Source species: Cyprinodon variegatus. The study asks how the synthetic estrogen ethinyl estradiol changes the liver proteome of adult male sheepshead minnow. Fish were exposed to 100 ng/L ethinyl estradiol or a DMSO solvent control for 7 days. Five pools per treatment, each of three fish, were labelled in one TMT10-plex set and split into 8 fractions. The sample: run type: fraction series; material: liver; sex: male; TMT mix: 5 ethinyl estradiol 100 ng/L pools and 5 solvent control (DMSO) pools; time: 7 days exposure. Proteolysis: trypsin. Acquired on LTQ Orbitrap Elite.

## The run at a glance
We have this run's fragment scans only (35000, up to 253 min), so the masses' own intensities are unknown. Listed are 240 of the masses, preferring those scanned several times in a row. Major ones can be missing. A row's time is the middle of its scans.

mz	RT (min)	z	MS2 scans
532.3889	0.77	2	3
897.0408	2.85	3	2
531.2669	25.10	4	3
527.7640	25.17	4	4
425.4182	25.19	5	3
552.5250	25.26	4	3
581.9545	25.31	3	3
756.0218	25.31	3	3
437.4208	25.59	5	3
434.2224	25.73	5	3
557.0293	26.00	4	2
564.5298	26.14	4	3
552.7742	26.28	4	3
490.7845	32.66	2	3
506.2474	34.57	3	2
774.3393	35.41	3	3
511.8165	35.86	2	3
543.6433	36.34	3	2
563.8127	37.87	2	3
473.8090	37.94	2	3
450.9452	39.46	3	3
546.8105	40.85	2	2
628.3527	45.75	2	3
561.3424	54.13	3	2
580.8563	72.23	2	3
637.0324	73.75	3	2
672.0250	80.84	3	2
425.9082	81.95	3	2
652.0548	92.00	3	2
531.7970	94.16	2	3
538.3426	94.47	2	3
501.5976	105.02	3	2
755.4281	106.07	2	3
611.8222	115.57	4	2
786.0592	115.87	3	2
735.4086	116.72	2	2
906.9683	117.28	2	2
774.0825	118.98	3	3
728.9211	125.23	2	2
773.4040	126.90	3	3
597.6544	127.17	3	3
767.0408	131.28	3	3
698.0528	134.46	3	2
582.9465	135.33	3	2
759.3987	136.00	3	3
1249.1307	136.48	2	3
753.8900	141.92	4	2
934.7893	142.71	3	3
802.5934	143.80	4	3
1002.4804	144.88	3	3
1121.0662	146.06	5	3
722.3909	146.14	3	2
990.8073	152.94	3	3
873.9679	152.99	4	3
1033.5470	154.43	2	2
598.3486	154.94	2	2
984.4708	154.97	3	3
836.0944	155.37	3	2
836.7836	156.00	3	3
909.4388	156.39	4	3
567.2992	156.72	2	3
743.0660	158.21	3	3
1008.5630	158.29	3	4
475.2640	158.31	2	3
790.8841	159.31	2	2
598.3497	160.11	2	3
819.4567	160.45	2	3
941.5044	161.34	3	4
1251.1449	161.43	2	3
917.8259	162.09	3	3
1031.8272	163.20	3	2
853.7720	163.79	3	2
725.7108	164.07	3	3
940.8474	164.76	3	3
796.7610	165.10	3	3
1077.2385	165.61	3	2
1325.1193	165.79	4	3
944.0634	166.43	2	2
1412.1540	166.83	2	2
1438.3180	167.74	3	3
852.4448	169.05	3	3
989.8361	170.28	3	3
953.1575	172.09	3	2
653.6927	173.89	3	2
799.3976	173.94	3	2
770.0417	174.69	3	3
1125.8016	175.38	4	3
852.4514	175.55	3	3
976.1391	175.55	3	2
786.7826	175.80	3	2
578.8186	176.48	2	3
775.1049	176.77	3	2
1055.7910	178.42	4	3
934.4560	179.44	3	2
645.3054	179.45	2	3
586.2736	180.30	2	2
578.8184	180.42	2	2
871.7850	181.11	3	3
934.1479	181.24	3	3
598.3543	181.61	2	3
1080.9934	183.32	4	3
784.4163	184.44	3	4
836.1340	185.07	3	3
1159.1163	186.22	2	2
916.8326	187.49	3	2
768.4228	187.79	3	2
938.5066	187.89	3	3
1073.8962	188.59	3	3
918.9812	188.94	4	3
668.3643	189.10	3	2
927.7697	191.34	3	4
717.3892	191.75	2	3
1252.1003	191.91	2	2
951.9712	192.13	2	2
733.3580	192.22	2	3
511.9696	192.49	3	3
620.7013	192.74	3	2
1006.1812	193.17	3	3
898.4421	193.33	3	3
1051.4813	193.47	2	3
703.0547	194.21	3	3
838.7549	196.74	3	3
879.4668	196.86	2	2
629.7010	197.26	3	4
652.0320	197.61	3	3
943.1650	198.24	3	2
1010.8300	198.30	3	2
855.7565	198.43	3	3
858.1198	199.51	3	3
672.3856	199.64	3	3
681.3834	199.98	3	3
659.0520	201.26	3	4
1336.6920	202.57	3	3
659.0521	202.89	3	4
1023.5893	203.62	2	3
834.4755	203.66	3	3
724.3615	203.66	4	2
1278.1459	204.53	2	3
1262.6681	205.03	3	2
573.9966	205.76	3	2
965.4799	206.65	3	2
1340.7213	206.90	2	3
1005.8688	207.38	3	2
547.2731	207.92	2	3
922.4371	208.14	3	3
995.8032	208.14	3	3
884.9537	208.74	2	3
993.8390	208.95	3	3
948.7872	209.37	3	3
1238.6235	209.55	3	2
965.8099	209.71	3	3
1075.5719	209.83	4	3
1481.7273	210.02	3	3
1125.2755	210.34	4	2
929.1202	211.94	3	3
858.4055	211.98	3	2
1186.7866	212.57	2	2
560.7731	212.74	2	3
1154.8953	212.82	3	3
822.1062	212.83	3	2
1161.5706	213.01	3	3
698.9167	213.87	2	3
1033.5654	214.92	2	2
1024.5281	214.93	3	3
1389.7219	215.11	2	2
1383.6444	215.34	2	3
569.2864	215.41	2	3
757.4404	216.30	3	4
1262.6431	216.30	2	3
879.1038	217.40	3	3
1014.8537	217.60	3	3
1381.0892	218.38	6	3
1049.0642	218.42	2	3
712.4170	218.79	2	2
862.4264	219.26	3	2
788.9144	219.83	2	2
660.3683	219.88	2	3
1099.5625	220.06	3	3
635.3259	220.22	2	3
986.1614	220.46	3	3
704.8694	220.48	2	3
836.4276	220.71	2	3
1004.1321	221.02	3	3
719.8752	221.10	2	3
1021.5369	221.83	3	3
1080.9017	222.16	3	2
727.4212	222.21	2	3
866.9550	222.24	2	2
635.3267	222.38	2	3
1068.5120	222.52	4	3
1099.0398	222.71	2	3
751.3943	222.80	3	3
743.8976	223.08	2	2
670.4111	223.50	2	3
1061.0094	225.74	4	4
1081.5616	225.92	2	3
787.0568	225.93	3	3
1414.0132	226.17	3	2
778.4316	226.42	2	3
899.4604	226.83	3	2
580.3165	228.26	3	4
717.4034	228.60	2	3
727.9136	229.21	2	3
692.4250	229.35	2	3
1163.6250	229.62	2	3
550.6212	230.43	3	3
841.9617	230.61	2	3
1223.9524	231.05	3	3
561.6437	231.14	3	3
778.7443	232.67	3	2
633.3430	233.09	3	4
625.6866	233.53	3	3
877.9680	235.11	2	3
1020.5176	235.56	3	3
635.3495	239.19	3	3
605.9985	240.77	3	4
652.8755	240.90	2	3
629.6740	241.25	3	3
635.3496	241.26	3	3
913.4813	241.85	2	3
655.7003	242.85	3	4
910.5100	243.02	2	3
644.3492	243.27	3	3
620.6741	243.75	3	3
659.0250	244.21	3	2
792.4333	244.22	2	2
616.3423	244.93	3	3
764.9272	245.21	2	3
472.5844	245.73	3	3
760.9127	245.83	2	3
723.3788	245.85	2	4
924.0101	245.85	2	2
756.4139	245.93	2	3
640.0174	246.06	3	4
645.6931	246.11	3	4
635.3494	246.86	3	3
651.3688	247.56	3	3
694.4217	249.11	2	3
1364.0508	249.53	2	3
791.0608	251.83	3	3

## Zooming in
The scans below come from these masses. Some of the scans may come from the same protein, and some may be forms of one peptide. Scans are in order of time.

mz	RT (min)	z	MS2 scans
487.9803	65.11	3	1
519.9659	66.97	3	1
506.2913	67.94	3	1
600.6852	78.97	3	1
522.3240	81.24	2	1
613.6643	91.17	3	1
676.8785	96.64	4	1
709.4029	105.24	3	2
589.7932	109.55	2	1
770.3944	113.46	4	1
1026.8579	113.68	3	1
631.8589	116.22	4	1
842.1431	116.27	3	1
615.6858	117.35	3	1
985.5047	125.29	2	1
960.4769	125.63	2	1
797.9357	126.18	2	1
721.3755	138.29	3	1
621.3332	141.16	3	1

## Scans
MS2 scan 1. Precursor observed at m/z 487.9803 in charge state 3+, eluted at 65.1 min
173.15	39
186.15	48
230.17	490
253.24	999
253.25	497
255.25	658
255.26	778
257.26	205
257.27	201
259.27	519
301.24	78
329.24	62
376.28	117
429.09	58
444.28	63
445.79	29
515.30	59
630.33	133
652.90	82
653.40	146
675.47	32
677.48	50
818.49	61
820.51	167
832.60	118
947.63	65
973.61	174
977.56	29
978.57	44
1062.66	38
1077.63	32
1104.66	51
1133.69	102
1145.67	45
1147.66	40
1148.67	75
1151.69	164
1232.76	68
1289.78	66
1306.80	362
Peptide call: [TMT6plex]-VADDVK[TMT6plex]K[TMT6plex] - 85%
Peak annotations: 230.17 = whole tag, 301.24 = a_1, 329.24 = b_1, 376.28 = y_1, 515.30 = b_3, 630.33 = b_4, 832.60 = y_3, 947.63 = y_4, 1062.66 = y_5, 1133.69 = y_6

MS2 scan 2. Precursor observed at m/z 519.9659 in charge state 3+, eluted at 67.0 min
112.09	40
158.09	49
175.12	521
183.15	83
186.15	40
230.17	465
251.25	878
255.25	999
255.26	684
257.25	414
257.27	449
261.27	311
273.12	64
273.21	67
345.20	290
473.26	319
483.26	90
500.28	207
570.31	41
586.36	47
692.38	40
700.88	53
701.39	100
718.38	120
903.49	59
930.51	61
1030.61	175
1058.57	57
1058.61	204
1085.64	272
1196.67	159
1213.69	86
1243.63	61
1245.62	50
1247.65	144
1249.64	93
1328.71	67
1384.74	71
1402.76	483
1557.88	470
Peptide call: [TMT6plex]-DQPMK[TMT6plex]PLDR - 99%
Peak annotations: 112.09 = imm(R-17), 158.09 = y_1-17, 175.12 = y_1, 230.17 = whole tag, 273.12 = y_2-17, 345.20 = b_1, 473.26 = b_2, 483.26 = y_4-17, 500.28 = y_4, 570.31 = b_3, 586.36 = internal PMK[TMT6plex], 692.38 = b_8(2+), 1030.61 = a_5, 1058.61 = b_5, 1085.64 = y_7, 1196.67 = y_8-17, 1213.69 = y_8, 1557.88 = precursor

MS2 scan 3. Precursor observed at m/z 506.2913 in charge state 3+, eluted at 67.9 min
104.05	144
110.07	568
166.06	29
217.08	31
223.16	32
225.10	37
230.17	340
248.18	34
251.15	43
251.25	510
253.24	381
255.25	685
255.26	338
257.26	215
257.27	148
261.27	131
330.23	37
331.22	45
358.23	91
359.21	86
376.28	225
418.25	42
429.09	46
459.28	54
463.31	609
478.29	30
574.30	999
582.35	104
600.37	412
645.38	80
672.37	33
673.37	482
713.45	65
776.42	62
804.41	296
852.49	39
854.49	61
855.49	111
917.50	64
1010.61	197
Peptide call: [TMT6plex]-QTDVMLHSK[TMT6plex] - 99%
Peak annotations: 104.05 = imm(M), 110.07 = imm(H), 217.08 = internal TD, 223.16 = y_2-18(2+), 225.10 = internal HS, 230.17 = whole tag, 251.15 = internal LH, 330.23 = a_1, 358.23 = b_1, 376.28 = y_1, 459.28 = b_2, 463.31 = y_2, 574.30 = b_3, 582.35 = y_3-18, 600.37 = y_3, 645.38 = a_4, 673.37 = b_4, 713.45 = y_4, 776.42 = a_5, 804.41 = b_5, 917.50 = b_6

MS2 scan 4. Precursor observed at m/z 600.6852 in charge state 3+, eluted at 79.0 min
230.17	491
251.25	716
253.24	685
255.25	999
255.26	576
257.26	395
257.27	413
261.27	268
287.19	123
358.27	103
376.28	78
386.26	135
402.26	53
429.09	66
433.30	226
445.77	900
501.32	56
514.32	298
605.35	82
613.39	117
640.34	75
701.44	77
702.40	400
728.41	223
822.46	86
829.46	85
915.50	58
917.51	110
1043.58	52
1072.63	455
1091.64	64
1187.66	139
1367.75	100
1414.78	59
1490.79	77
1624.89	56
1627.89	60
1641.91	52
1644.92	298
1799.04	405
Peptide call: [TMT6plex]-GVQVN[Deamidated]TLRPGDGK[TMT6plex] - 99%
Peak annotations: 230.17 = whole tag, 287.19 = b_1, 358.27 = a_2, 376.28 = y_1, 386.26 = b_2, 433.30 = y_2, 514.32 = b_3, 605.35 = y_4, 613.39 = b_4, 702.40 = y_5, 728.41 = b_5, 829.46 = b_6, 1072.63 = y_8, 1187.66 = y_9, 1367.75 = b_11, 1414.78 = y_11

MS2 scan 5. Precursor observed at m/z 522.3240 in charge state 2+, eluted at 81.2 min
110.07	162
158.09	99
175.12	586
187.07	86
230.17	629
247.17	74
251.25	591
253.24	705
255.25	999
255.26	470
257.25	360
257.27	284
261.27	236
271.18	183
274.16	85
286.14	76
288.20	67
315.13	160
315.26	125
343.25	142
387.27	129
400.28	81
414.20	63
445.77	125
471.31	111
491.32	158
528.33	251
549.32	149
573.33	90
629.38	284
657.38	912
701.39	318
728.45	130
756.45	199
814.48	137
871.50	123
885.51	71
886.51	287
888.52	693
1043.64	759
Peptide call: [TMT6plex]-LGAGEVIR - 99%
Peak annotations: 158.09 = y_1-17, 175.12 = y_1, 230.17 = whole tag, 271.18 = y_2-17, 286.14 = internal GEV, 288.20 = y_2, 315.13 = internal GAGE, 315.26 = a_1, 343.25 = b_1, 387.27 = y_3, 400.28 = b_2, 471.31 = b_3, 528.33 = b_4, 573.33 = y_5, 629.38 = a_5, 657.38 = b_5, 701.39 = y_7, 728.45 = a_6, 756.45 = b_6, 1043.64 = precursor

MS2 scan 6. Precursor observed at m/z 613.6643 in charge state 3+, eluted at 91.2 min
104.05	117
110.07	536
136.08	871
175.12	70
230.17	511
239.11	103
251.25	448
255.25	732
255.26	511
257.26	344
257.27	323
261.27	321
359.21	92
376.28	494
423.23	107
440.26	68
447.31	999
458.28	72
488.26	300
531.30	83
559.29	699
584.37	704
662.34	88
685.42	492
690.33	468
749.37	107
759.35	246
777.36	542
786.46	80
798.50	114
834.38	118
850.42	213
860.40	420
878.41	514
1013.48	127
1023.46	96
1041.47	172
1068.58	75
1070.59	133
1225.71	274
Peptide call: [TMT6plex]-EEAMSTYITHAK[TMT6plex] - 99%
Peak annotations: 104.05 = imm(M), 110.07 = imm(H), 136.08 = imm(Y), 230.17 = whole tag, 239.11 = internal TH, 359.21 = b_1, 376.28 = y_1, 423.23 = internal ITHA, 447.31 = y_2, 488.26 = b_2, 531.30 = a_3, 559.29 = b_3, 584.37 = y_3, 662.34 = a_4, 685.42 = y_4, 690.33 = b_4, 749.37 = a_5, 759.35 = b_5-18, 777.36 = b_5, 798.50 = y_5, 850.42 = a_6, 860.40 = b_6-18, 878.41 = b_6, 1013.48 = a_7, 1023.46 = b_7-18, 1041.47 = b_7

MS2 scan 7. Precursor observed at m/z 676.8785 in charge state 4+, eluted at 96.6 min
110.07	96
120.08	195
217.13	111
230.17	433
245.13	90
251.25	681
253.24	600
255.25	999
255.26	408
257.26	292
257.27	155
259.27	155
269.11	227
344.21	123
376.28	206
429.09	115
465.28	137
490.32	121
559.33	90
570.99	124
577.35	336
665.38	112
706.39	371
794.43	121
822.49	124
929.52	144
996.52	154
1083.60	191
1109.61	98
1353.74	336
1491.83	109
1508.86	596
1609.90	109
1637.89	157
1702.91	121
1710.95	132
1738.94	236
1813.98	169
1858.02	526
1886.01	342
Peptide call: [TMT6plex]-NPRPNLK[TMT6plex]DDETFIESNK[TMT6plex] - 99%
Peak annotations: 120.08 = imm(F), 230.17 = whole tag, 344.21 = b_1, 376.28 = y_1, 465.28 = b_8(3+), 490.32 = y_2, 577.35 = y_3, 706.39 = y_4, 1491.83 = b_9-17, 1508.86 = b_9, 1609.90 = a_10, 1637.89 = b_10, 1710.95 = a_11, 1738.94 = b_11, 1858.02 = a_12, 1886.01 = b_12

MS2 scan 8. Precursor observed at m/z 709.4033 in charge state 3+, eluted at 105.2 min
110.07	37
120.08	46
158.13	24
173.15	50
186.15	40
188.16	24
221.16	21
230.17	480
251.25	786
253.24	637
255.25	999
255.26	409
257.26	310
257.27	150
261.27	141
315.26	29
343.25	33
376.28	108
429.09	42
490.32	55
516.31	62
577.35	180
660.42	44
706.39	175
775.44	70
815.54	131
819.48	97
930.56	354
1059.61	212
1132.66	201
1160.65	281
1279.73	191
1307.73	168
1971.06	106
Compared with scan 7, this peptide measures about 578.30 Da lighter. The peaks in common include that scan's y_1, y_2, y_3 and y_4. Shifted by that mass: that scan's b_9 to 930.56 (b_4 here), b_10 to 1059.61 (b_5 here), b_11 to 1160.65 (b_6 here), b_12 to 1307.73 (b_7 here).
Peptide call: [TMT6plex]-LK[TMT6plex]DDETFIESNK[TMT6plex] - 99%
Peak annotations: 120.08 = imm(F), 230.17 = whole tag, 315.26 = a_1, 343.25 = b_1, 376.28 = y_1, 490.32 = y_2, 577.35 = y_3, 706.39 = y_4, 815.54 = b_3, 819.48 = y_5, 930.56 = b_4, 1059.61 = b_5, 1132.66 = a_6, 1160.65 = b_6, 1279.73 = a_7, 1307.73 = b_7

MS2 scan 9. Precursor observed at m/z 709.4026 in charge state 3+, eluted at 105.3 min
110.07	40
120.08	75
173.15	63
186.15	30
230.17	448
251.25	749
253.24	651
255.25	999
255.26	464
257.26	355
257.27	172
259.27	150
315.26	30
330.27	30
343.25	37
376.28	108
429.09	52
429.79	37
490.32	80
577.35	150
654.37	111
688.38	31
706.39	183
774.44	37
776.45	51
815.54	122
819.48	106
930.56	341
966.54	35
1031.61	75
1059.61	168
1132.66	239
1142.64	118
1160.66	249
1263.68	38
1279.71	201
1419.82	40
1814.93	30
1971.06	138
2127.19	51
Same precursor as scan 8 and at about the same time. The peaks in common include scan 8's b_4, b_5, b_6, y_1, y_2, y_3, y_4 and y_5.
Peptide call: [TMT6plex]-LK[TMT6plex]DDETFIESNK[TMT6plex] - 99%
Peak annotations: 120.08 = imm(F), 230.17 = whole tag, 315.26 = a_1, 343.25 = b_1, 376.28 = y_1, 490.32 = y_2, 577.35 = y_3, 654.37 = b_7(2+), 688.38 = y_4-18, 706.39 = y_4, 815.54 = b_3, 819.48 = y_5, 930.56 = b_4, 966.54 = y_6, 1031.61 = a_5, 1059.61 = b_5, 1132.66 = a_6, 1142.64 = b_6-18, 1160.66 = b_6

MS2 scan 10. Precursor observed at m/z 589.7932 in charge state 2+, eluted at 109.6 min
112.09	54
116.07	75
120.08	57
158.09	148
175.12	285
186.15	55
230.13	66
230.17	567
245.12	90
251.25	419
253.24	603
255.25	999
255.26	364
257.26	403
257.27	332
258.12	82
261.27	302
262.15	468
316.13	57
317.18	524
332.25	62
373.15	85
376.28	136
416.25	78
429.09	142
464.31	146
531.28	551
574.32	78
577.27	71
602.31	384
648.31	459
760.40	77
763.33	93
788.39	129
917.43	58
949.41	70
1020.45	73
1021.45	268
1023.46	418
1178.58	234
Peptide call: [TMT6plex]-WDAWESR - 99%
Peak annotations: 112.09 = imm(R-17), 158.09 = y_1-17, 175.12 = y_1, 230.17 = whole tag, 245.12 = y_2-17, 262.15 = y_2, 373.15 = internal DAW, 416.25 = b_1, 531.28 = b_2, 574.32 = a_3, 577.27 = y_4, 602.31 = b_3, 648.31 = y_5, 760.40 = a_4, 763.33 = y_6, 788.39 = b_4, 917.43 = b_5, 1178.58 = precursor

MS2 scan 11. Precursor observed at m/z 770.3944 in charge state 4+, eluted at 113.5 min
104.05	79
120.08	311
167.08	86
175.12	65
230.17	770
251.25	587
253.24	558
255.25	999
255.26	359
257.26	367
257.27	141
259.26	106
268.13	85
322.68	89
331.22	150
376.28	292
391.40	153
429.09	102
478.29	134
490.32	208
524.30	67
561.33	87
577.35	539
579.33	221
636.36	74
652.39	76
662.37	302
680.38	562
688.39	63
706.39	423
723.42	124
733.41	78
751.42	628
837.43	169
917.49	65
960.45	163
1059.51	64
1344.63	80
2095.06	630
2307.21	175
Peptide call: [TMT6plex]-TFTTAPSTVNK[TMT6plex]EDEDFMESNK[TMT6plex] - 99%
Peak annotations: 104.05 = imm(M), 120.08 = imm(F), 230.17 = whole tag, 331.22 = b_1, 376.28 = y_1, 478.29 = b_2, 490.32 = y_2, 561.33 = b_3-18, 577.35 = y_3, 579.33 = b_3, 652.39 = a_4, 662.37 = b_4-18, 680.38 = b_4, 688.39 = y_4-18, 706.39 = y_4, 723.42 = a_5, 733.41 = b_5-18, 751.42 = b_5, 837.43 = y_5, 917.49 = b_7-18, 2095.06 = b_15

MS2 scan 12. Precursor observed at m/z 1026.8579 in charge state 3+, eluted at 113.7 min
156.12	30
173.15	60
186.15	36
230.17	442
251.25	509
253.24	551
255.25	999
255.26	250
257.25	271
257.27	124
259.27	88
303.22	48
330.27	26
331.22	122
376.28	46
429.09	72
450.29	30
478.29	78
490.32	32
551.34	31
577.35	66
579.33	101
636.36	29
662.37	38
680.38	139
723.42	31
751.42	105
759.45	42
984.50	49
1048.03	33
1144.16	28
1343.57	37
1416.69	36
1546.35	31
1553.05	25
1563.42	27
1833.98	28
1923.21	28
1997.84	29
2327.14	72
Same neutral mass as scan 11, at another charge and at about the same time. The peaks in common include scan 11's b_1, b_2, b_3, b_4, b_5, y_1, y_2 and y_3.
Peptide call: [TMT6plex]-TFTTAPSTVNK[TMT6plex]EDEDFMESNK[TMT6plex] - 99%
Peak annotations: 230.17 = whole tag, 303.22 = a_1, 331.22 = b_1, 376.28 = y_1, 450.29 = a_2, 478.29 = b_2, 490.32 = y_2, 551.34 = a_3, 577.35 = y_3, 579.33 = b_3, 662.37 = b_4-18, 680.38 = b_4, 723.42 = a_5, 751.42 = b_5, 984.50 = y_6, 1048.03 = b_15(2+), 1833.98 = b_13-17

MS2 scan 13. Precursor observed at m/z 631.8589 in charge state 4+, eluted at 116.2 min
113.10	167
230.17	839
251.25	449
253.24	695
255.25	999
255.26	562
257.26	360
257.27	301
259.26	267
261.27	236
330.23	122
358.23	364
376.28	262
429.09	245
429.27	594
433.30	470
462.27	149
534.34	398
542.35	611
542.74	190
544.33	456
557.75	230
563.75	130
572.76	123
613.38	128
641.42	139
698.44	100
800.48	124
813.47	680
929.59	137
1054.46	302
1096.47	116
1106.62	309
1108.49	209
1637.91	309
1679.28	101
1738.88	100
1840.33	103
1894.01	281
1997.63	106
Peptide call: [TMT6plex]-QAIVGDVNTDRPGLLDPTGK[TMT6plex] - 99%
Peak annotations: 230.17 = whole tag, 330.23 = a_1, 358.23 = b_1, 376.28 = y_1, 429.27 = b_2, 433.30 = y_2, 534.34 = y_3, 542.35 = b_3, 613.38 = y_4-18, 641.42 = b_4, 698.44 = b_5, 813.47 = b_6, 1894.01 = b_16

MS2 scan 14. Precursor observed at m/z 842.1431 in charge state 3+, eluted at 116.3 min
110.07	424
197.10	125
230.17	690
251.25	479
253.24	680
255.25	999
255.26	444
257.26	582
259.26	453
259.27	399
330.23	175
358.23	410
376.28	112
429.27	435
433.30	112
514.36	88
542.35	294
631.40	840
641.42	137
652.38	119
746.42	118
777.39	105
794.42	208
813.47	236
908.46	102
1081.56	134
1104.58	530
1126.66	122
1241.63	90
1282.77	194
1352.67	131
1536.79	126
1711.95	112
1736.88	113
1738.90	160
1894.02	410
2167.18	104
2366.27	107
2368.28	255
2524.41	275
The same neutral mass as scan 13, at another charge and at about the same time. Shared peaks include scan 13's b_1, b_2, b_3, b_4, b_6, b_16, y_1 and y_2.
Peptide call: [TMT6plex]-QAIVGDVNTDRPGLLDPTGK[TMT6plex] - 99%
Peak annotations: 230.17 = whole tag, 330.23 = a_1, 358.23 = b_1, 376.28 = y_1, 429.27 = b_2, 433.30 = y_2, 514.36 = a_3, 542.35 = b_3, 631.40 = y_4, 641.42 = b_4, 746.42 = y_5, 813.47 = b_6, 1126.66 = y_9, 1282.77 = y_10, 1711.95 = y_14, 1894.02 = b_16, 2167.18 = y_19, 2524.41 = precursor

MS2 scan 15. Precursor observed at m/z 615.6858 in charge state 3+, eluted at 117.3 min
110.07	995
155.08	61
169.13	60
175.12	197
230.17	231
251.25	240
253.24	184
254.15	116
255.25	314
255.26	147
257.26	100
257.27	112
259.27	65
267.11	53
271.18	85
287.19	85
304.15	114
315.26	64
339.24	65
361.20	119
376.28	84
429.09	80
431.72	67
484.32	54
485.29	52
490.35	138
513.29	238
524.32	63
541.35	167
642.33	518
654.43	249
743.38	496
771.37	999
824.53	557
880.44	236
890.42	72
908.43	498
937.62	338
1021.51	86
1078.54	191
Peptide call: [TMT6plex]-GPEEEHLGILGPVLR - 99%
Peak annotations: 110.07 = imm(H), 155.08 = internal GP, 175.12 = y_1, 230.17 = whole tag, 254.15 = internal GPV, 267.11 = internal EH, 271.18 = y_5(2+), 287.19 = b_1, 484.32 = y_4, 485.29 = a_3, 513.29 = b_3, 524.32 = y_5-17, 541.35 = y_5, 642.33 = b_4, 654.43 = y_6, 743.38 = a_5, 771.37 = b_5, 824.53 = y_8, 880.44 = a_6, 890.42 = b_6-18, 908.43 = b_6, 937.62 = y_9, 1021.51 = b_7, 1078.54 = b_8

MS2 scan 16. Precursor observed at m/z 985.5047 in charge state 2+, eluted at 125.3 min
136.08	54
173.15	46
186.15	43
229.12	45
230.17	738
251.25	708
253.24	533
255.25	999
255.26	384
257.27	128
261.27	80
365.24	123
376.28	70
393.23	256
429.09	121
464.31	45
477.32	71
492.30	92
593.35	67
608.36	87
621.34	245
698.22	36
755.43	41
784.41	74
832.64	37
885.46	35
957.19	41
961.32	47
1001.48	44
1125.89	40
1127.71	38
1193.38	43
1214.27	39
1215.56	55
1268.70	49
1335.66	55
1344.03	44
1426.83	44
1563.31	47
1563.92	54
Peptide call: [TMT6plex]-YVEYTDNTFMTK[TMT6plex] - 99%
Peak annotations: 136.08 = imm(Y), 230.17 = whole tag, 365.24 = a_1, 376.28 = y_1, 393.23 = b_1, 464.31 = a_2, 477.32 = y_2, 492.30 = b_2, 593.35 = a_3, 608.36 = y_3, 621.34 = b_3, 755.43 = y_4, 784.41 = b_4, 885.46 = b_5

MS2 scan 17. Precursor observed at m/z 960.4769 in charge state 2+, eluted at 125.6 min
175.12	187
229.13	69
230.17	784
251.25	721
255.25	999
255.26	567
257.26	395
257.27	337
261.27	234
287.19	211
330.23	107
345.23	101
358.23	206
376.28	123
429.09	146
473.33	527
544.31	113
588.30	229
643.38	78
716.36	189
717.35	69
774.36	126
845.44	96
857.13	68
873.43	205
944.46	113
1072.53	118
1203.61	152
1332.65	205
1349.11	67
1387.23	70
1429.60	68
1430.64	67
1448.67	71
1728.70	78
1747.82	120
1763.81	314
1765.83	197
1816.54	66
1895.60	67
Peptide call: [TMT6plex]-GWDEGVAQMSVGEVAR - 99%
Peak annotations: 175.12 = y_1, 229.13 = y_2-17, 230.17 = whole tag, 287.19 = b_1, 345.23 = y_3, 588.30 = b_3, 774.36 = b_5, 845.44 = a_6, 873.43 = b_6, 944.46 = b_7, 1072.53 = b_8, 1203.61 = y_12, 1332.65 = y_13

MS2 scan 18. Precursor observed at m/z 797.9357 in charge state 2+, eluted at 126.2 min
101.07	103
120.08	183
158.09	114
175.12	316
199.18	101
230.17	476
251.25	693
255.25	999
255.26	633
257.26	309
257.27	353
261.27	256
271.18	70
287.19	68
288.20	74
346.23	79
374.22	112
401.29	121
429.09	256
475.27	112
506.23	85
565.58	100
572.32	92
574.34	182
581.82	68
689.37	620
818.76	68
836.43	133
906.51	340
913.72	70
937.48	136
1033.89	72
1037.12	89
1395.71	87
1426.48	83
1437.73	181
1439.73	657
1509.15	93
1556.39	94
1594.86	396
Peptide call: [TMT6plex]-GSTVDFTQELIR - 99%
Peak annotations: 101.07 = imm(Q), 120.08 = imm(F), 158.09 = y_1-17, 175.12 = y_1, 230.17 = whole tag, 271.18 = y_2-17, 287.19 = b_1, 288.20 = y_2, 346.23 = a_2, 374.22 = b_2, 401.29 = y_3, 475.27 = b_3, 506.23 = internal FTQE, 574.34 = b_4, 689.37 = b_5, 836.43 = b_6, 906.51 = y_7, 937.48 = b_7, 1594.86 = precursor

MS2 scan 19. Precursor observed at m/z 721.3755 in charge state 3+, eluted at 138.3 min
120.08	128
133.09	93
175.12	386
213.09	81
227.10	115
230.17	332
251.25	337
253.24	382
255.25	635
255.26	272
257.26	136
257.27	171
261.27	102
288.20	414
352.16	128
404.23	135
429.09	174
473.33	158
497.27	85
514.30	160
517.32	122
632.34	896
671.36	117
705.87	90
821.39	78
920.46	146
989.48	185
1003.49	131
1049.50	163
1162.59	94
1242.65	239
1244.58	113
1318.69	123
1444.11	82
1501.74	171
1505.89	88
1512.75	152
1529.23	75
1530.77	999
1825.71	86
Peptide call: [TMT6plex]-SSLDPDRLEVC[Carbamidomethyl]FPELR - 99%
Peak annotations: 120.08 = imm(F), 175.12 = y_1, 213.09 = internal DP, 227.10 = internal PE, 230.17 = whole tag, 288.20 = y_2, 404.23 = b_2, 497.27 = y_4-17, 514.30 = y_4, 517.32 = b_3, 632.34 = b_4, 671.36 = b_10(2+), 821.39 = y_6, 920.46 = y_7, 1049.50 = y_8, 1162.59 = y_9, 1242.65 = b_9, 1318.69 = y_10, 1501.74 = b_11, 1512.75 = y_12-18, 1530.77 = y_12

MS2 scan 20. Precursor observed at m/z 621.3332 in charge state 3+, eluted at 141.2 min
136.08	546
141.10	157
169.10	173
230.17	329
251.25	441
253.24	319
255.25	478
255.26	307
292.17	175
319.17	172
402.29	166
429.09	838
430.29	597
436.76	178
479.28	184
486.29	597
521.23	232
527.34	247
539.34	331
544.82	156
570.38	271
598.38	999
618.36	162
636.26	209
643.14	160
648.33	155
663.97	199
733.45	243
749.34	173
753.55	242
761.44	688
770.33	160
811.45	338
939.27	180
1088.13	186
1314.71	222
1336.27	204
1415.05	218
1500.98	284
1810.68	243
Peptide call: [TMT6plex]-SLPAYPAALLDSDSGR - 99%
Peak annotations: 136.08 = imm(Y), 230.17 = whole tag, 319.17 = y_3, 402.29 = a_2, 430.29 = b_2, 521.23 = y_5, 527.34 = b_3, 570.38 = a_4, 598.38 = b_4, 636.26 = y_6, 733.45 = a_5, 749.34 = y_7, 761.44 = b_5

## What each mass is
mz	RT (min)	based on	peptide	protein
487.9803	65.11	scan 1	[TMT6plex]-VADDVK[TMT6plex]K[TMT6plex]	Acyl-CoA binding domain containing 7 (A0A3Q2G8T7)
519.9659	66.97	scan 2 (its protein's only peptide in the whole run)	[TMT6plex]-DQPMK[TMT6plex]PLDR	UDP-glucuronosyltransferase (A0A3Q2CUY6) (rests on one peptide)
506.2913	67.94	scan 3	[TMT6plex]-QTDVMLHSK[TMT6plex]	ferroxidase (A0A3Q2CWC1)
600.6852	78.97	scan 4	[TMT6plex]-GVQVN[Deamidated]TLRPGDGK[TMT6plex]	peptidylprolyl isomerase (A0A3Q2GBB0)
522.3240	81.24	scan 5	[TMT6plex]-LGAGEVIR	peptidylprolyl isomerase (A0A3Q2GBB0)
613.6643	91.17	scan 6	[TMT6plex]-EEAMSTYITHAK[TMT6plex]	Acyl-CoA binding domain containing 7 (A0A3Q2G8T7)
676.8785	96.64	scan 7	[TMT6plex]-NPRPNLK[TMT6plex]DDETFIESNK[TMT6plex]	ferroxidase (A0A3Q2CWC1)
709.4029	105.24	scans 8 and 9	[TMT6plex]-LK[TMT6plex]DDETFIESNK[TMT6plex]	ferroxidase (A0A3Q2CWC1)
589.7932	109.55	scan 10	[TMT6plex]-WDAWESR	Acyl-CoA binding domain containing 7 (A0A3Q2G8T7)
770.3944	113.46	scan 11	[TMT6plex]-TFTTAPSTVNK[TMT6plex]EDEDFMESNK[TMT6plex]	ferroxidase (A0A3Q2CWC1)
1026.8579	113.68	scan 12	[TMT6plex]-TFTTAPSTVNK[TMT6plex]EDEDFMESNK[TMT6plex]	ferroxidase (A0A3Q2CWC1)
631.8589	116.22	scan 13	[TMT6plex]-QAIVGDVNTDRPGLLDPTGK[TMT6plex]	Acyl-CoA binding domain containing 7 (A0A3Q2G8T7)
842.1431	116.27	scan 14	[TMT6plex]-QAIVGDVNTDRPGLLDPTGK[TMT6plex]	Acyl-CoA binding domain containing 7 (A0A3Q2G8T7)
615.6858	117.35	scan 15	[TMT6plex]-GPEEEHLGILGPVLR	ferroxidase (A0A3Q2CWC1)
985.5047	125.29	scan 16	[TMT6plex]-YVEYTDNTFMTK[TMT6plex]	ferroxidase (A0A3Q2CWC1)
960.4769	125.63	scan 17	[TMT6plex]-GWDEGVAQMSVGEVAR	peptidylprolyl isomerase (A0A3Q2GBB0)
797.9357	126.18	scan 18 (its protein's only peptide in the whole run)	[TMT6plex]-GSTVDFTQELIR	Iron-sulfur cluster assembly 2 homolog, mitochondrial (A0A3Q2DJN3) (rests on one peptide)
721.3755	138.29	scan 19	[TMT6plex]-SSLDPDRLEVC[Carbamidomethyl]FPELR	Protein phosphatase 1 regulatory subunit 3G (A0A3Q2CMW1)
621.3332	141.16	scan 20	[TMT6plex]-SLPAYPAALLDSDSGR	Protein phosphatase 1 regulatory subunit 3G (A0A3Q2CMW1)

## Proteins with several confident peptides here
- Scans 1, 6, 10, 13 and 14: 4 peptides of Acyl-CoA binding domain containing 7 (A0A3Q2G8T7). These scans cover residues 10-16, 35-54, 57-63 and 69-80 of its 88 residues.
- Scans 3, 7, 8, 9, 11, 12, 15 and 16: 6 peptides of ferroxidase (A0A3Q2CWC1). These scans cover residues 416-427, 431-445, 602-622, 727-735 and 944-960 of its 1071 residues.
- Scans 4, 5 and 17: 3 peptides of peptidylprolyl isomerase (A0A3Q2GBB0). These scans cover residues 2-14 and 51-74 of its 107 residues.
- Scans 19 and 20: 2 peptides of Protein phosphatase 1 regulatory subunit 3G (A0A3Q2CMW1). These scans cover residues 38-53 and 103-118 of its 247 residues.